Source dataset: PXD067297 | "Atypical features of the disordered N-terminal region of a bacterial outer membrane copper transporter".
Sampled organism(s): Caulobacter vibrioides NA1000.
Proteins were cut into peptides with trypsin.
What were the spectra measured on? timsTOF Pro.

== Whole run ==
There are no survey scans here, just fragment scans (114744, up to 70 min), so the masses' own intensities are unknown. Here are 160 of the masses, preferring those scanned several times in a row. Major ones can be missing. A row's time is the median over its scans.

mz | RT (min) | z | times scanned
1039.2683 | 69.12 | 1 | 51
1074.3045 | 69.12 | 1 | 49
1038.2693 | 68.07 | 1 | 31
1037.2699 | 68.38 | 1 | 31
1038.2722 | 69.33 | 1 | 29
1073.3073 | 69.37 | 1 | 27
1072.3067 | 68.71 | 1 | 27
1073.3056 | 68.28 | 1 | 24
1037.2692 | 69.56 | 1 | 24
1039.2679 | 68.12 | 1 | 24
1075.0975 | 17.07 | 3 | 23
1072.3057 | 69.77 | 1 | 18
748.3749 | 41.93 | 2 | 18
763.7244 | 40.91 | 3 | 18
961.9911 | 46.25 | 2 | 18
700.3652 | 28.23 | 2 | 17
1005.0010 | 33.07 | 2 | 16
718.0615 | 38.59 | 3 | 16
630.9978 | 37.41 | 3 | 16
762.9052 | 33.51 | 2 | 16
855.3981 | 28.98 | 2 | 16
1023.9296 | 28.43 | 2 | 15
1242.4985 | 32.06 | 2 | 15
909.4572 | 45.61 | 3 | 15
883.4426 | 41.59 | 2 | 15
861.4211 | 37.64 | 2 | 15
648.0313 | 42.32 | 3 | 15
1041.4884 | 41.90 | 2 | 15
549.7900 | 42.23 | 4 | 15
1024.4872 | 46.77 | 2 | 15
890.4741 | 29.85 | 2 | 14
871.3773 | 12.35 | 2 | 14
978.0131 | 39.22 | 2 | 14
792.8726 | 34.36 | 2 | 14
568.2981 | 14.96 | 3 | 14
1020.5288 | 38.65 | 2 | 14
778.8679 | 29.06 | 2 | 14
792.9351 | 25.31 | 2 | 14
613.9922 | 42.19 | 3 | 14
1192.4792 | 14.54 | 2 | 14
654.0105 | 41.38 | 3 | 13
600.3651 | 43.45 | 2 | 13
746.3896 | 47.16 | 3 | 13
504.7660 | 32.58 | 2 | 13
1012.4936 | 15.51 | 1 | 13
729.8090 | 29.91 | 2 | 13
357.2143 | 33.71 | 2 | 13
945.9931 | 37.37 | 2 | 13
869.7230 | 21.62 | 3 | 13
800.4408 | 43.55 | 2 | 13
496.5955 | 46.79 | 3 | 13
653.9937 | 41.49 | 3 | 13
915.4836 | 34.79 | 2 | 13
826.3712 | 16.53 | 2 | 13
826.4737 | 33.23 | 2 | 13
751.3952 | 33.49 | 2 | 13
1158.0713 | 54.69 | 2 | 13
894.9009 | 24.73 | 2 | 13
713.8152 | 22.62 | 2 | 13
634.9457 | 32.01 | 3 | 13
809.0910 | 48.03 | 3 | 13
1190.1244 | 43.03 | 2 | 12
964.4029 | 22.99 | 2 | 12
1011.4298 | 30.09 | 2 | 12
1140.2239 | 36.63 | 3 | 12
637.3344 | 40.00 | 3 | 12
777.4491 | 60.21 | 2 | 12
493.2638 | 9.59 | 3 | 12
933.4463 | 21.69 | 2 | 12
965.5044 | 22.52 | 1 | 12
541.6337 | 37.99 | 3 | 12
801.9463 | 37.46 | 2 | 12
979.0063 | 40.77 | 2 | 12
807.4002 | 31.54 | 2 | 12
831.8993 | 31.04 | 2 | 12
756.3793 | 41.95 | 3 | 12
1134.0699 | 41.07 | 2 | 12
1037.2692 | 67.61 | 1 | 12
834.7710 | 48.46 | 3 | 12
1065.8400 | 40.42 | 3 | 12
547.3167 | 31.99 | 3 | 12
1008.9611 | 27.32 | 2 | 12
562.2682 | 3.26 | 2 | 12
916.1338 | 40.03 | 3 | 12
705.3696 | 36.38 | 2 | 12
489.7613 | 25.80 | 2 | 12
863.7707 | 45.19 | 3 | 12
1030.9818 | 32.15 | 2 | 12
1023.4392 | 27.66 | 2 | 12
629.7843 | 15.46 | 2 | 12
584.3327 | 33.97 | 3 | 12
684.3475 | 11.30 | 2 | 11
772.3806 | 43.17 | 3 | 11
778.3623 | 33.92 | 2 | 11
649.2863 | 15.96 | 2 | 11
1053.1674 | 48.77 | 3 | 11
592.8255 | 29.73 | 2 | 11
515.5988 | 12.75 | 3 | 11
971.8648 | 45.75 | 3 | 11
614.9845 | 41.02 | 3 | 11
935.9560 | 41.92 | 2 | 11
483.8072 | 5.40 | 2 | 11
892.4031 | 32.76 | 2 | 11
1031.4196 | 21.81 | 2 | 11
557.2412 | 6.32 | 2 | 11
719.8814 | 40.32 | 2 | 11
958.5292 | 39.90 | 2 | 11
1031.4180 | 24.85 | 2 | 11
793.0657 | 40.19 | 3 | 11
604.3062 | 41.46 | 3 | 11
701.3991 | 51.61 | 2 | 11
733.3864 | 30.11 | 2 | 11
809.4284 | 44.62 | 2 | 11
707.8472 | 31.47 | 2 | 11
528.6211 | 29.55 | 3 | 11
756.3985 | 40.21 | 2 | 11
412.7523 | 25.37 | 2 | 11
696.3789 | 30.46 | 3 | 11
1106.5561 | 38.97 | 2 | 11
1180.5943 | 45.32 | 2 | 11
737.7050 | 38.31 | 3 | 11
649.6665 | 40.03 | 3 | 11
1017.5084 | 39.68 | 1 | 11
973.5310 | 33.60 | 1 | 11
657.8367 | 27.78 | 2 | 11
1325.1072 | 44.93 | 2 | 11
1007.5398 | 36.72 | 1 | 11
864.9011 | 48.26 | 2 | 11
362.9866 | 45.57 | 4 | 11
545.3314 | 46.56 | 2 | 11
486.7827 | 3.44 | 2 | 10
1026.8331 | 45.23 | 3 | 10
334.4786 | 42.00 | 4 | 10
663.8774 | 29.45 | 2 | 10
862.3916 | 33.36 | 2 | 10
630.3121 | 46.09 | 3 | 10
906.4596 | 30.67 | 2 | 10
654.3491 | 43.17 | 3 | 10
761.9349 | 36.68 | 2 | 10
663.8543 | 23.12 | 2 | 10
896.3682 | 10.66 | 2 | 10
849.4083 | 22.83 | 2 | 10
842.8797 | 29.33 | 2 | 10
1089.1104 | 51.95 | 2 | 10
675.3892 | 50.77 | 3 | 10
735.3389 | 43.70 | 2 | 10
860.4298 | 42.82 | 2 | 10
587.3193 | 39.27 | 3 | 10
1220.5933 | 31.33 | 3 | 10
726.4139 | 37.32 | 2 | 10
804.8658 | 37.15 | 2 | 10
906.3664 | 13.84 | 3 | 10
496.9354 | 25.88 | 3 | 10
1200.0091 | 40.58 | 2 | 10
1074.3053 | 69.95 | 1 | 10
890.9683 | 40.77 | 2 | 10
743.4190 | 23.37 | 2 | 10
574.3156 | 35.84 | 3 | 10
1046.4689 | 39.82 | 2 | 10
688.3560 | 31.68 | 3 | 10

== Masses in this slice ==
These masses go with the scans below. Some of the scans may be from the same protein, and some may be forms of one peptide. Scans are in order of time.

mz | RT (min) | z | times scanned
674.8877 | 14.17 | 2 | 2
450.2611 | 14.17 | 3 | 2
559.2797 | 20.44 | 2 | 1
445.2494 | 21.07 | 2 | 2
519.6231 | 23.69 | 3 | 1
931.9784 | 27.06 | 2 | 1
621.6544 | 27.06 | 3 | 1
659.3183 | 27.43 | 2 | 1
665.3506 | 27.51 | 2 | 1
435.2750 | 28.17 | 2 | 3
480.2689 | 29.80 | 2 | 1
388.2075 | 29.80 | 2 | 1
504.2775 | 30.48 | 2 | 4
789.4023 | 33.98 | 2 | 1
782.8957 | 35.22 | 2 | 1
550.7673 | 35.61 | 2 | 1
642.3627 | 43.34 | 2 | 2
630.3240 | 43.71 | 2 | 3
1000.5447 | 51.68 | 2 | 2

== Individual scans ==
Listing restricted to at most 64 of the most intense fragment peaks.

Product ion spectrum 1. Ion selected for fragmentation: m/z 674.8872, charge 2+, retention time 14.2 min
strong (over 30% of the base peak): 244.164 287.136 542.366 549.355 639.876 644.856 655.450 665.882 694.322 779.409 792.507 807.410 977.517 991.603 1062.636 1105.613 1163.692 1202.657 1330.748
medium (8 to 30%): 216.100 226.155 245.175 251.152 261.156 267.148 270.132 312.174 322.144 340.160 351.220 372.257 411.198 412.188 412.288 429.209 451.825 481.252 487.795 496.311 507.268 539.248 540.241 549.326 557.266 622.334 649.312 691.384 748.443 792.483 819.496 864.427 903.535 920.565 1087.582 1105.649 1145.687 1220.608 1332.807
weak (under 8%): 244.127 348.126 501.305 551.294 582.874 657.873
Labelled peaks: {"1163.692": "y11", "1105.613": "b11", "244.164": "y2", "807.410": "b8", "991.603": "y9", "542.366": "y5", "1202.657": "b12", "665.882": "precursor-18^2", "792.507": "y7", "694.322": "b7", "779.409": "a8", "977.517": "b10", "1062.636": "y10", "287.136": "b3", "655.450": "y6", "920.565": "y8", "340.160": "b4-18", "487.795": "y9-17^2", "540.241": "b6-17", "412.288": "int(LGLK)", "411.198": "b5-18", "1145.687": "y11-18", "864.427": "b9", "226.155": "y2-18", "903.535": "y8-17", "496.311": "y9^2", "412.188": "b5-17", "372.257": "y3", "1087.582": "b11-18", "429.209": "b5", "539.248": "b6-18", "216.100": "int(NT)", "251.152": "int(HL)", "557.266": "b6", "244.127": "int(TAA)"}
Shortlist:
  ANTAAQHLGLKPK 0.99
From: Exopolyphosphatase (ppx1, A0A0H3C928)

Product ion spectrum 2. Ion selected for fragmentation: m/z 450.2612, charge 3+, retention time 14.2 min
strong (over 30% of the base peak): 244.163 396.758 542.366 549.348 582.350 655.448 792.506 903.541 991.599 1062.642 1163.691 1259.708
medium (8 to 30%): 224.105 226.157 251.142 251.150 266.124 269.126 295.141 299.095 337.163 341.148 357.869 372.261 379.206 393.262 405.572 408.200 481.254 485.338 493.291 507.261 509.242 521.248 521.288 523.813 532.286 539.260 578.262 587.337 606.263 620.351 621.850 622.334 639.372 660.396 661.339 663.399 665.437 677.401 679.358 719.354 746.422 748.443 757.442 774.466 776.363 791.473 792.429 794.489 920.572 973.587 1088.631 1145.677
Same neutral mass as scan 1, at another charge and at about the same time. Recurring here: that scan's y3, y5, y6, y7, y8, y9, y10 and y11.
Labelled peaks: {"542.366": "y5", "991.599": "y9", "1163.691": "y11", "655.448": "y6", "792.506": "y7", "244.163": "y2", "1062.642": "y10", "396.758": "y7^2", "1259.708": "y12-18", "582.350": "y11^2", "903.541": "y8-17", "269.126": "b3-18", "1145.677": "y11-18", "639.372": "y12^2", "372.261": "y3", "920.572": "y8", "337.163": "int(AQH)", "379.206": "int(QHL)", "408.200": "int(AAQH)", "341.148": "b4-17", "226.157": "y2-18", "485.338": "y4", "251.150": "int(HL)", "539.260": "b6-18", "266.124": "int(QH)"}
Shortlist:
  ANTAAQHLGLKPK 0.99
From: Exopolyphosphatase (ppx1, A0A0H3C928)

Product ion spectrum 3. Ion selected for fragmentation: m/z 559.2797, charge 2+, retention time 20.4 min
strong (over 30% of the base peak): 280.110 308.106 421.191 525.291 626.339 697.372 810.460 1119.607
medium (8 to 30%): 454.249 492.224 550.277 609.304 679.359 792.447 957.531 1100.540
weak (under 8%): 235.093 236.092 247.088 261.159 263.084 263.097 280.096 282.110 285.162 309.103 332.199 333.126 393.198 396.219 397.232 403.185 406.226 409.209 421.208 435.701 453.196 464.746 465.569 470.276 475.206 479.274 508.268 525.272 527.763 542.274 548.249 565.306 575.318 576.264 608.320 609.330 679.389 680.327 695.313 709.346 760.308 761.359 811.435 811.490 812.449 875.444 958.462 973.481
Labelled peaks: {"697.372": "y7", "810.460": "y8", "626.339": "y6", "280.110": "a2", "308.106": "b2", "421.191": "b3", "525.291": "y5", "679.359": "y7-18", "792.447": "y8-18", "492.224": "b4", "454.249": "y4", "609.304": "y6-17", "957.531": "y9", "550.277": "precursor-18^2", "508.268": "y5-17", "393.198": "a3", "403.185": "b3-18", "479.274": "y9^2", "261.159": "int(FL)", "608.320": "y6-18", "332.199": "int(FLA)"}
Shortlist:
  C(+57.02)FLATAAHAR 0.99
From: Exopolyphosphatase (ppx1, A0A0H3C928)

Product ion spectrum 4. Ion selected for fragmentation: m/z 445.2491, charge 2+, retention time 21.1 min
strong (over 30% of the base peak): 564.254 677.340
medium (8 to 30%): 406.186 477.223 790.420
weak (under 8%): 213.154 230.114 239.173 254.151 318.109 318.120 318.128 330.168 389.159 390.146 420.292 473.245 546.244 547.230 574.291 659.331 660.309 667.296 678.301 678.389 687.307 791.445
Labelled peaks: {"677.340": "y6", "564.254": "y5", "477.223": "y4", "790.420": "y7", "406.186": "y3", "659.331": "y6-18", "547.230": "y5-17", "389.159": "y3-17", "660.309": "y6-17", "390.146": "int(SAAC(+57.02))", "546.244": "y5-18", "318.120": "y2-17", "230.114": "int(SAA)", "330.168": "y6-18^2"}
Shortlist:
  VLISAAC(+57.02)R 0.99
From: Exopolyphosphatase (ppx1, A0A0H3C928)

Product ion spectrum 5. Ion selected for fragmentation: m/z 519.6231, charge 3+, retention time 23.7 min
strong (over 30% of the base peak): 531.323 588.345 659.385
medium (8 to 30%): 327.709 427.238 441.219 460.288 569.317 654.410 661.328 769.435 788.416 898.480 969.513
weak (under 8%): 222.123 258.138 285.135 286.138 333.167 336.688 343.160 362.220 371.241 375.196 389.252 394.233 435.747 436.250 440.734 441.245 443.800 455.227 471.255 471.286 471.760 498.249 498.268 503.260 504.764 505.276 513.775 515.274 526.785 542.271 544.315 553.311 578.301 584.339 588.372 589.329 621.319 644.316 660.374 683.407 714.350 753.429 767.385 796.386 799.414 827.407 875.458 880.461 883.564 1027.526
Labelled peaks: {"588.345": "y6", "659.385": "y7", "531.323": "y5", "460.288": "y4", "898.480": "b8", "969.513": "b9", "769.435": "b7", "788.416": "y8", "569.317": "b5", "513.775": "b10^2", "875.458": "y9", "440.734": "b8-18^2", "389.252": "y3", "504.764": "b10-18^2", "285.135": "int(HF)", "880.461": "b8-18", "371.241": "y3-18"}
Shortlist:
  VKHFGLSEAGAATIR 0.99
From: Aldo/keto reductase family protein (CCNA_03097, A0A0H3CCD3)

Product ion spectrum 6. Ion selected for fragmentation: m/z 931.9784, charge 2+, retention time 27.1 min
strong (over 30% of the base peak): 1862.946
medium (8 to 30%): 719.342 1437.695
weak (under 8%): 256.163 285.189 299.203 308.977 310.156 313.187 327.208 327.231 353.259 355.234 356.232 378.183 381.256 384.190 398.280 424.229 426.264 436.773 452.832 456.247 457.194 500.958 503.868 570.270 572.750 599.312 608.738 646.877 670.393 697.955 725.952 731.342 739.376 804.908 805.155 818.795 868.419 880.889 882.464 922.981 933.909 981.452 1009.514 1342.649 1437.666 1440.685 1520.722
Labelled peaks: {"1862.946": "precursor", "1437.695": "y12", "719.342": "y12^2", "868.419": "y7", "256.163": "b3", "313.187": "int(AAAV)", "457.194": "int(PETE)", "426.264": "b5", "327.208": "b4", "922.981": "precursor-18^2", "739.376": "y6", "398.280": "a5", "882.464": "b9"}
Shortlist:
  IAAAVPETEIEGERYSK 0.90
From: Aldo/keto reductase family protein (CCNA_03097, A0A0H3CCD3)

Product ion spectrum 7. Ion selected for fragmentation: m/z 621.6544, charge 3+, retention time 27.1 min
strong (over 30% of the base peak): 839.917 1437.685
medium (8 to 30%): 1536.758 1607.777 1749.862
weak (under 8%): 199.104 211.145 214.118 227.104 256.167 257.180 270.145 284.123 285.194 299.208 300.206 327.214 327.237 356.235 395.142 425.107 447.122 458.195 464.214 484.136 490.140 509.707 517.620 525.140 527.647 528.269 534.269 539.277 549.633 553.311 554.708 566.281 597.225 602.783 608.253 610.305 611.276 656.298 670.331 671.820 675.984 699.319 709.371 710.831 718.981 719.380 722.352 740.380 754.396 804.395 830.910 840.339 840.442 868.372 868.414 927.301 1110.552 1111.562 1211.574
Same neutral mass as scan 6, in a different charge state and at about the same time. The peaks in common include that scan's b3, y7 and y12.
Labelled peaks: {"1437.685": "y12", "839.917": "y15^2", "1749.862": "y16", "1536.758": "y13", "1607.777": "y14", "804.395": "y14^2", "256.167": "b3", "1211.574": "y10", "710.831": "y12-17^2", "227.104": "int(PE)", "214.118": "int(AAA)", "1111.562": "y9+i", "553.311": "y4", "1110.552": "y9", "868.414": "y7", "722.352": "y6-17", "699.319": "int(PETEIE)", "830.910": "y15-18^2"}
Shortlist:
  IAAAVPETEIEGERYSK 0.99
From: Aldo/keto reductase family protein (CCNA_03097, A0A0H3CCD3)

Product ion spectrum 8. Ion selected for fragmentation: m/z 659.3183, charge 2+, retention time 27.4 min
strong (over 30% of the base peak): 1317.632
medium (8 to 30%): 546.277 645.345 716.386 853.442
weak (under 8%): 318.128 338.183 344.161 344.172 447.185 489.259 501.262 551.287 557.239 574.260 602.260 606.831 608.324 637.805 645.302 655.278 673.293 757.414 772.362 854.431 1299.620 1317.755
Labelled peaks: {"1317.632": "precursor", "716.386": "y7", "853.442": "y8", "645.345": "y6", "546.277": "y5", "551.287": "y10^2", "318.128": "b3", "772.362": "b7", "574.260": "a5", "673.293": "b6", "645.302": "a6", "602.260": "b5", "489.259": "y4", "344.172": "y2-17", "447.185": "b4-18", "655.278": "b6-18"}
Shortlist:
  TDTFHAVGGAWR 0.99
From: Exopolyphosphatase (ppx1, A0A0H3C928)

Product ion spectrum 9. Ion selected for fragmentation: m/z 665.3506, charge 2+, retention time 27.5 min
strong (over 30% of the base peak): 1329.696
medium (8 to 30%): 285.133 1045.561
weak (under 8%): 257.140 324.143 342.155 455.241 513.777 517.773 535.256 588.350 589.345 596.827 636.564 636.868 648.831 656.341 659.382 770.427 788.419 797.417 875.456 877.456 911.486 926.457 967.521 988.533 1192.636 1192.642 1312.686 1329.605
Compared with scan 5, the neutral mass is about 227.16 Da lighter. Shared peaks include scan 5's y6, y7, y8 and y9. Shifted by that mass: scan 5's b5 to 342.155 (b3 here).
Labelled peaks: {"1329.696": "precursor", "1045.561": "y11", "285.133": "b2", "1192.636": "y12", "875.456": "y9", "257.140": "a2", "455.241": "b4", "659.382": "y7", "788.419": "y8", "656.341": "precursor-18^2", "342.155": "b3", "324.143": "b3-18", "988.533": "y10", "596.827": "y12^2", "770.427": "y8-18", "588.350": "y6"}
Shortlist:
  HFGLSEAGAATIR 0.99
From: Aldo/keto reductase family protein (CCNA_03097, A0A0H3CCD3)

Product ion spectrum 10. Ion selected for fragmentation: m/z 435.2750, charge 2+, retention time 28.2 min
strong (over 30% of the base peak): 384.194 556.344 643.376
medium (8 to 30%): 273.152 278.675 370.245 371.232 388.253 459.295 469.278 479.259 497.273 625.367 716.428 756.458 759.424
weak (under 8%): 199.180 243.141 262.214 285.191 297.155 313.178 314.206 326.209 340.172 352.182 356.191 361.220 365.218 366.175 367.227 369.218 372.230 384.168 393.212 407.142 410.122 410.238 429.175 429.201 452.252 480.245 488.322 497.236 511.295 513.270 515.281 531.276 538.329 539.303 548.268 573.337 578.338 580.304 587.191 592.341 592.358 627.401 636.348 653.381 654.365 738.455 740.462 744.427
Labelled peaks: {"643.376": "y6", "556.344": "y5", "756.458": "y7", "459.295": "y4", "388.253": "y3", "371.232": "y3-17", "625.367": "y6-18", "370.245": "y3-18", "278.675": "y5^2", "592.341": "b6-18", "314.206": "b3", "410.238": "int(PAQL)", "199.180": "a2", "297.155": "int(PAQ)", "738.455": "y7-18"}
Shortlist:
  LLSPAQLK 0.99
From: Exopolyphosphatase (ppx1, A0A0H3C928)

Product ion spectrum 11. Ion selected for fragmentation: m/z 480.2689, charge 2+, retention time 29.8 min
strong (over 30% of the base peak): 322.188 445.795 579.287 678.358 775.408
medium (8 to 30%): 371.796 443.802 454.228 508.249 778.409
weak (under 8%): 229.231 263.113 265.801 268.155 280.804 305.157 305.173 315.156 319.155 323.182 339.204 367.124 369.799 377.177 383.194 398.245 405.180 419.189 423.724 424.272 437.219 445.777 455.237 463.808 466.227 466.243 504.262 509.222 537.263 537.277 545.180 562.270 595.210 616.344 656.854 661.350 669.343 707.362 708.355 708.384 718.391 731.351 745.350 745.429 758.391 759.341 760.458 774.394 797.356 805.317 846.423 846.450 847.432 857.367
Labelled peaks: {"579.287": "y5", "775.408": "y7", "322.188": "y2", "678.358": "y6", "508.249": "y4", "454.228": "int(PVAAD)", "437.219": "y3", "562.270": "y5-17", "846.450": "y8", "339.204": "int(APVA)", "423.724": "y8^2", "305.157": "y2-17", "758.391": "y7-17", "405.180": "int(AADF)"}
Shortlist:
  LAPVAADFR 0.99
From: Exopolyphosphatase (ppx1, A0A0H3C928)

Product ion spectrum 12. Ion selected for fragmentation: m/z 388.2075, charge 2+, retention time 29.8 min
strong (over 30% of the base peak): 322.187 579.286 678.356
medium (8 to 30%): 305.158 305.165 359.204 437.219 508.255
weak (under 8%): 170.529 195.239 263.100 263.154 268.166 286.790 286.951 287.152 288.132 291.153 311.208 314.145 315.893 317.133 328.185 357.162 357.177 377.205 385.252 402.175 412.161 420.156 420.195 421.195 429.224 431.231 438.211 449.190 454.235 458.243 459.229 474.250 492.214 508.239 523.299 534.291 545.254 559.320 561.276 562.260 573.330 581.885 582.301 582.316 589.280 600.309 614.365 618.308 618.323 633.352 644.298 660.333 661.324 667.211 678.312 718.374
Compared with scan 11, the neutral mass is about 184.12 Da lighter. The peaks in common include scan 11's y2, y3, y4, y5 and y6.
Labelled peaks: {"678.356": "y6", "579.286": "y5", "322.187": "y2", "305.158": "y2-17", "508.255": "y4", "437.219": "y3", "661.324": "y6-17", "562.260": "y5-17", "454.235": "b5", "357.177": "int(VAAD)", "420.195": "y3-17", "561.276": "y5-18", "268.166": "b3"}
Shortlist:
  PVAADFR 0.99
From: Exopolyphosphatase (ppx1, A0A0H3C928)

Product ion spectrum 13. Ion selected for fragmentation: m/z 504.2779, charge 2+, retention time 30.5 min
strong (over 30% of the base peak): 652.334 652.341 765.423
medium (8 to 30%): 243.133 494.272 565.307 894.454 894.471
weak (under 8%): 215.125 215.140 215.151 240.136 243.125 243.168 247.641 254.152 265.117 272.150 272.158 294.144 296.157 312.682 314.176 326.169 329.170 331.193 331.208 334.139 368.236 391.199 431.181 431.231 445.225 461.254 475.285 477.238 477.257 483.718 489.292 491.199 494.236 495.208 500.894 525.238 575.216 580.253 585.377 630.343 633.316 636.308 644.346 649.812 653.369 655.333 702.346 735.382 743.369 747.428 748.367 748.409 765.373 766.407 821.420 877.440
Labelled peaks: {"765.423": "y7", "652.341": "y6", "565.307": "y5", "894.471": "y8", "494.272": "y4", "243.133": "b2", "331.208": "y3", "215.140": "a2", "877.440": "y8-17", "272.158": "int(ISA)", "247.641": "y4^2", "254.152": "int(ISA-18)", "391.199": "int(AYGV)"}
Shortlist:
  IEISAYGVR 0.99
From: Exopolyphosphatase (ppx1, A0A0H3C928)

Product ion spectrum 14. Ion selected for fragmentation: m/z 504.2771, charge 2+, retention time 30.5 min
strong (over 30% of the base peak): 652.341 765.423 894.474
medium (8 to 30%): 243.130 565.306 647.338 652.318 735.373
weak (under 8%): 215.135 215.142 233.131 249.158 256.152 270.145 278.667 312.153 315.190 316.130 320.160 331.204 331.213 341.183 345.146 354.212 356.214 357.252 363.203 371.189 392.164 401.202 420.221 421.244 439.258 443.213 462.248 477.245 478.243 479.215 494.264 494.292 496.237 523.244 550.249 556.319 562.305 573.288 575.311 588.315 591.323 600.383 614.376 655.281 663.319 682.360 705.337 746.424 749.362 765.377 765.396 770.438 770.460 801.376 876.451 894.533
Same precursor as scan 13 and at about the same time. The peaks in common include scan 13's b2, y3, y4, y5, y6, y7 and y8.
Labelled peaks: {"765.423": "y7", "652.341": "y6", "894.474": "y8", "565.306": "y5", "243.130": "b2", "494.264": "y4", "876.451": "y8-18", "401.202": "int(EISA)", "331.213": "y3", "356.214": "b3", "320.160": "int(YGV)", "215.142": "a2", "477.245": "y4-17"}
Shortlist:
  IEISAYGVR 0.99
From: Exopolyphosphatase (ppx1, A0A0H3C928)

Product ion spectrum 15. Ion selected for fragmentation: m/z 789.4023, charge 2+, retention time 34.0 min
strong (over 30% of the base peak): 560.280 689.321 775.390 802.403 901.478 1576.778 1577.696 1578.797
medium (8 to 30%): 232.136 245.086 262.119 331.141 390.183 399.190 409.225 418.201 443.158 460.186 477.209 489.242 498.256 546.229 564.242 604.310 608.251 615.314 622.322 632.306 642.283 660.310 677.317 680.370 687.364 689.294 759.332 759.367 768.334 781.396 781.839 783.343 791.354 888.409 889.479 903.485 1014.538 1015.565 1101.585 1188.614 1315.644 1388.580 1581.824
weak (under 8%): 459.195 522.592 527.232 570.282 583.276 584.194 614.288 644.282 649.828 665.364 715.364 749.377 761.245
Labelled peaks: -
Shortlist: no confident match

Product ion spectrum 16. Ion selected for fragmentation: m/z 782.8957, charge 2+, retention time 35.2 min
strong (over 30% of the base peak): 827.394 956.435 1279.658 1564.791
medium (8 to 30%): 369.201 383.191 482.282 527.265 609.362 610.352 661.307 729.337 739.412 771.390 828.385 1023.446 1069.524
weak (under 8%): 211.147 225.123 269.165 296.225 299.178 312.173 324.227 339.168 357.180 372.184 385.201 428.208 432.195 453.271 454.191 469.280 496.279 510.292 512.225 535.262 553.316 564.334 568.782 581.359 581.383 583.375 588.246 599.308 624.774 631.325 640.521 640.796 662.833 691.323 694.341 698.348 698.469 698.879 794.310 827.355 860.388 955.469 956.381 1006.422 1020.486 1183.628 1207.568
Labelled peaks: {"1279.658": "y12", "1564.791": "precursor", "956.435": "y9", "827.394": "y8", "610.352": "y6", "482.282": "y4", "1069.524": "y10", "383.191": "b4", "369.201": "y3", "609.362": "b6", "496.279": "b5", "553.316": "y5", "453.271": "int(PLIE)", "324.227": "int(PLI)", "631.325": "y12-18^2", "510.292": "int(PLIEG)", "955.469": "b9", "535.262": "y10^2", "312.173": "y2"}
Shortlist:
  GLDPLIEGC(+57.02)GALGHR 0.99
From: Exopolyphosphatase (ppx1, A0A0H3C928)
Probable co-eluting peptide: EINAIYMMAHSGAR [z=2] - y5 527.265, y8 860.388, y9 1023.446, y11 1207.568

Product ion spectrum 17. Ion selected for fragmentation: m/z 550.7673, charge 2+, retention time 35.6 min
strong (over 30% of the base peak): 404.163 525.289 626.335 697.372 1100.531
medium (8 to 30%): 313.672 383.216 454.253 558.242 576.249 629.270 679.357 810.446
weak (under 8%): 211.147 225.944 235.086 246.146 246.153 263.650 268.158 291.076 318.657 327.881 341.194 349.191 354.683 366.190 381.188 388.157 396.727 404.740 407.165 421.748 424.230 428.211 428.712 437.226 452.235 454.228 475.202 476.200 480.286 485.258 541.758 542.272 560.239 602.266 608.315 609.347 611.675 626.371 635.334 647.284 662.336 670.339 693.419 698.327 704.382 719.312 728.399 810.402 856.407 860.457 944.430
Compared with scan 3, this peptide measures about 17.02 Da lighter. Recurring here: scan 3's y4, y5, y6 and y7. Moved by the same mass: scan 3's b2 to 291.076, b3 to 404.163, b4 to 475.202.
Labelled peaks: {"626.335": "y6", "697.372": "y7", "525.289": "y5", "1100.531": "precursor", "404.163": "b3", "454.253": "y4", "383.216": "y3", "679.357": "y7-18", "313.672": "y6^2", "576.249": "b5", "558.242": "b5-18", "629.270": "b6-18", "475.202": "b4", "246.153": "y2", "349.191": "y7^2", "541.758": "precursor-18^2", "291.076": "b2", "647.284": "b6", "366.190": "y3-17", "437.226": "y4-17", "381.188": "int(TAAH)", "396.727": "y8-18^2"}
Shortlist:
  C(+39.99)FLATAAHAR 0.75
  none of these 0.25
From: Exopolyphosphatase (ppx1, A0A0H3C928), if the peptide is right

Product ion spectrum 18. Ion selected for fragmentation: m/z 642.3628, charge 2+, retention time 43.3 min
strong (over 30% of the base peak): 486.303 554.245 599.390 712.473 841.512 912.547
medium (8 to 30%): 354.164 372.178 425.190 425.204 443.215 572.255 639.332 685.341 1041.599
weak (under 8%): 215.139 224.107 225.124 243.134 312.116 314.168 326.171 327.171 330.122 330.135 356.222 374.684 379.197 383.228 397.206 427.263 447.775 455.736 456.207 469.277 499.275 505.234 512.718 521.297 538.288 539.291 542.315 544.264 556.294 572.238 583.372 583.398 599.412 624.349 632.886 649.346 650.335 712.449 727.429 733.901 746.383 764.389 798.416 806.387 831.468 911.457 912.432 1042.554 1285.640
Labelled peaks: {"486.303": "y4", "599.390": "y5", "712.473": "y6", "841.512": "y7", "912.547": "y8", "554.245": "b5-18", "354.164": "b3-18", "425.204": "b4-18", "1041.599": "y9", "685.341": "b6", "572.255": "b5", "443.215": "b4", "372.178": "b3", "215.139": "a2", "798.416": "b7", "544.264": "a5", "243.134": "b2", "225.124": "b2-18", "469.277": "y4-17", "447.775": "y8-18^2", "521.297": "y9^2"}
Shortlist:
  ELEAEILPTLR 0.99
From: Aldo/keto reductase family protein (CCNA_03097, A0A0H3CCD3)

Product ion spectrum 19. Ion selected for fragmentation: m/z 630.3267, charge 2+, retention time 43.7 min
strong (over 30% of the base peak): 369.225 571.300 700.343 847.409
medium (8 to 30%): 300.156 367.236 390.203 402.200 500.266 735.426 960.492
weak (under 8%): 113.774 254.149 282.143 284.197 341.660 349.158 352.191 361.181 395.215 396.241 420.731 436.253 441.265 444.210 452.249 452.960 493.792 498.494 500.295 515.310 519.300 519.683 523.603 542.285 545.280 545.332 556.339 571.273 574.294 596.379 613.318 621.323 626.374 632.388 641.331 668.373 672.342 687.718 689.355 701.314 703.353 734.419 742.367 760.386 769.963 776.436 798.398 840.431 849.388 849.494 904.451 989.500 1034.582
Labelled peaks: {"847.409": "y7", "700.343": "y6", "369.225": "y3", "571.300": "y5", "300.156": "b3", "500.266": "y4", "960.492": "y8", "390.203": "int(LFE)", "352.191": "y3-17", "284.197": "int(GLL)", "689.355": "b6", "282.143": "b3-18", "760.386": "b7", "621.323": "precursor-18^2", "742.367": "b7-18"}
Shortlist:
  EGLLFEAMPPR 0.99
From: Exopolyphosphatase (ppx1, A0A0H3C928)

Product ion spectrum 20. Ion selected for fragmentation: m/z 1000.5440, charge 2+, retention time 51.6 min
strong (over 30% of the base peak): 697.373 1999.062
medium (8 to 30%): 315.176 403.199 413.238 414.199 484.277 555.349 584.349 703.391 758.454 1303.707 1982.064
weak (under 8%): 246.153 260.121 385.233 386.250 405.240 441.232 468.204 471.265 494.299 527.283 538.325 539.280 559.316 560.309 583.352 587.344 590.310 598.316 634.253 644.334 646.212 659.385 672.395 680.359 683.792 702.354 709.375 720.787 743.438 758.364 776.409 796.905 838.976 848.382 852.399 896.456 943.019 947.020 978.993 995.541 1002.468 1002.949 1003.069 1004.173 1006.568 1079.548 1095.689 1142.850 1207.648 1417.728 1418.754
Labelled peaks: {"1303.707": "y13", "484.277": "b5", "758.454": "y8", "413.238": "b4", "555.349": "a6", "414.199": "int(EAVN)", "659.385": "y7", "246.153": "y2", "583.352": "b6", "709.375": "y14^2", "560.309": "y6", "680.359": "b7-17", "1006.568": "y10", "471.265": "y5-18", "1417.728": "y14"}
Shortlist:
  AVLEAVNPAETFVVATAAAR 0.90
From: Exopolyphosphatase (ppx1, A0A0H3C928)

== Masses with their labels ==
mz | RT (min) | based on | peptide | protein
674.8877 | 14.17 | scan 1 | ANTAAQHLGLKPK | ppx1
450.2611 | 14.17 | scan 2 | ANTAAQHLGLKPK | ppx1
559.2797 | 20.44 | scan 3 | C(+57.02)FLATAAHAR | ppx1
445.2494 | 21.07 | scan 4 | VLISAAC(+57.02)R | ppx1
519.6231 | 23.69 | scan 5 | VKHFGLSEAGAATIR | Aldo/keto reductase family protein (A0A0H3CCD3)
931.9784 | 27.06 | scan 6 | IAAAVPETEIEGERYSK | Aldo/keto reductase family protein (A0A0H3CCD3)
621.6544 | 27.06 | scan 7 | IAAAVPETEIEGERYSK | Aldo/keto reductase family protein (A0A0H3CCD3)
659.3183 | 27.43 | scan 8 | TDTFHAVGGAWR | ppx1
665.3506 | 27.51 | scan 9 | HFGLSEAGAATIR | Aldo/keto reductase family protein (A0A0H3CCD3)
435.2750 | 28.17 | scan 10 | LLSPAQLK | ppx1
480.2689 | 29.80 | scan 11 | LAPVAADFR | ppx1
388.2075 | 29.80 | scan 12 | PVAADFR | ppx1
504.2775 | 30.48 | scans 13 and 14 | IEISAYGVR | ppx1
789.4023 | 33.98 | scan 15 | not assigned | -
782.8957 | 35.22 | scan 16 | GLDPLIEGC(+57.02)GALGHR | ppx1
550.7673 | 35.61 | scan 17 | C(+39.99)FLATAAHAR (uncertain) | ppx1, if the peptide is right
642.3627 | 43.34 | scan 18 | ELEAEILPTLR | Aldo/keto reductase family protein (A0A0H3CCD3)
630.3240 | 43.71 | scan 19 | EGLLFEAMPPR | ppx1
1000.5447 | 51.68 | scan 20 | AVLEAVNPAETFVVATAAAR | ppx1

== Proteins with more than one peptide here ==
- Scans 1, 2, 3, 4, 8, 10, 11, 12, 13, 14, 16, 19 and 20: 11 peptides of Exopolyphosphatase (ppx1, A0A0H3C928). These scans cover residues 70-89, 190-210, 285-304, 307-321, 353-360, 395-404, 420-427 and 483-495 of its 499 residues. Scan 17 may belong here too.
- Scans 5, 6, 7, 9 and 18: 4 peptides of Aldo/keto reductase family protein (CCNA_03097, A0A0H3CCD3). These scans cover residues 154-168, 189-199 and 309-325 of its 333 residues.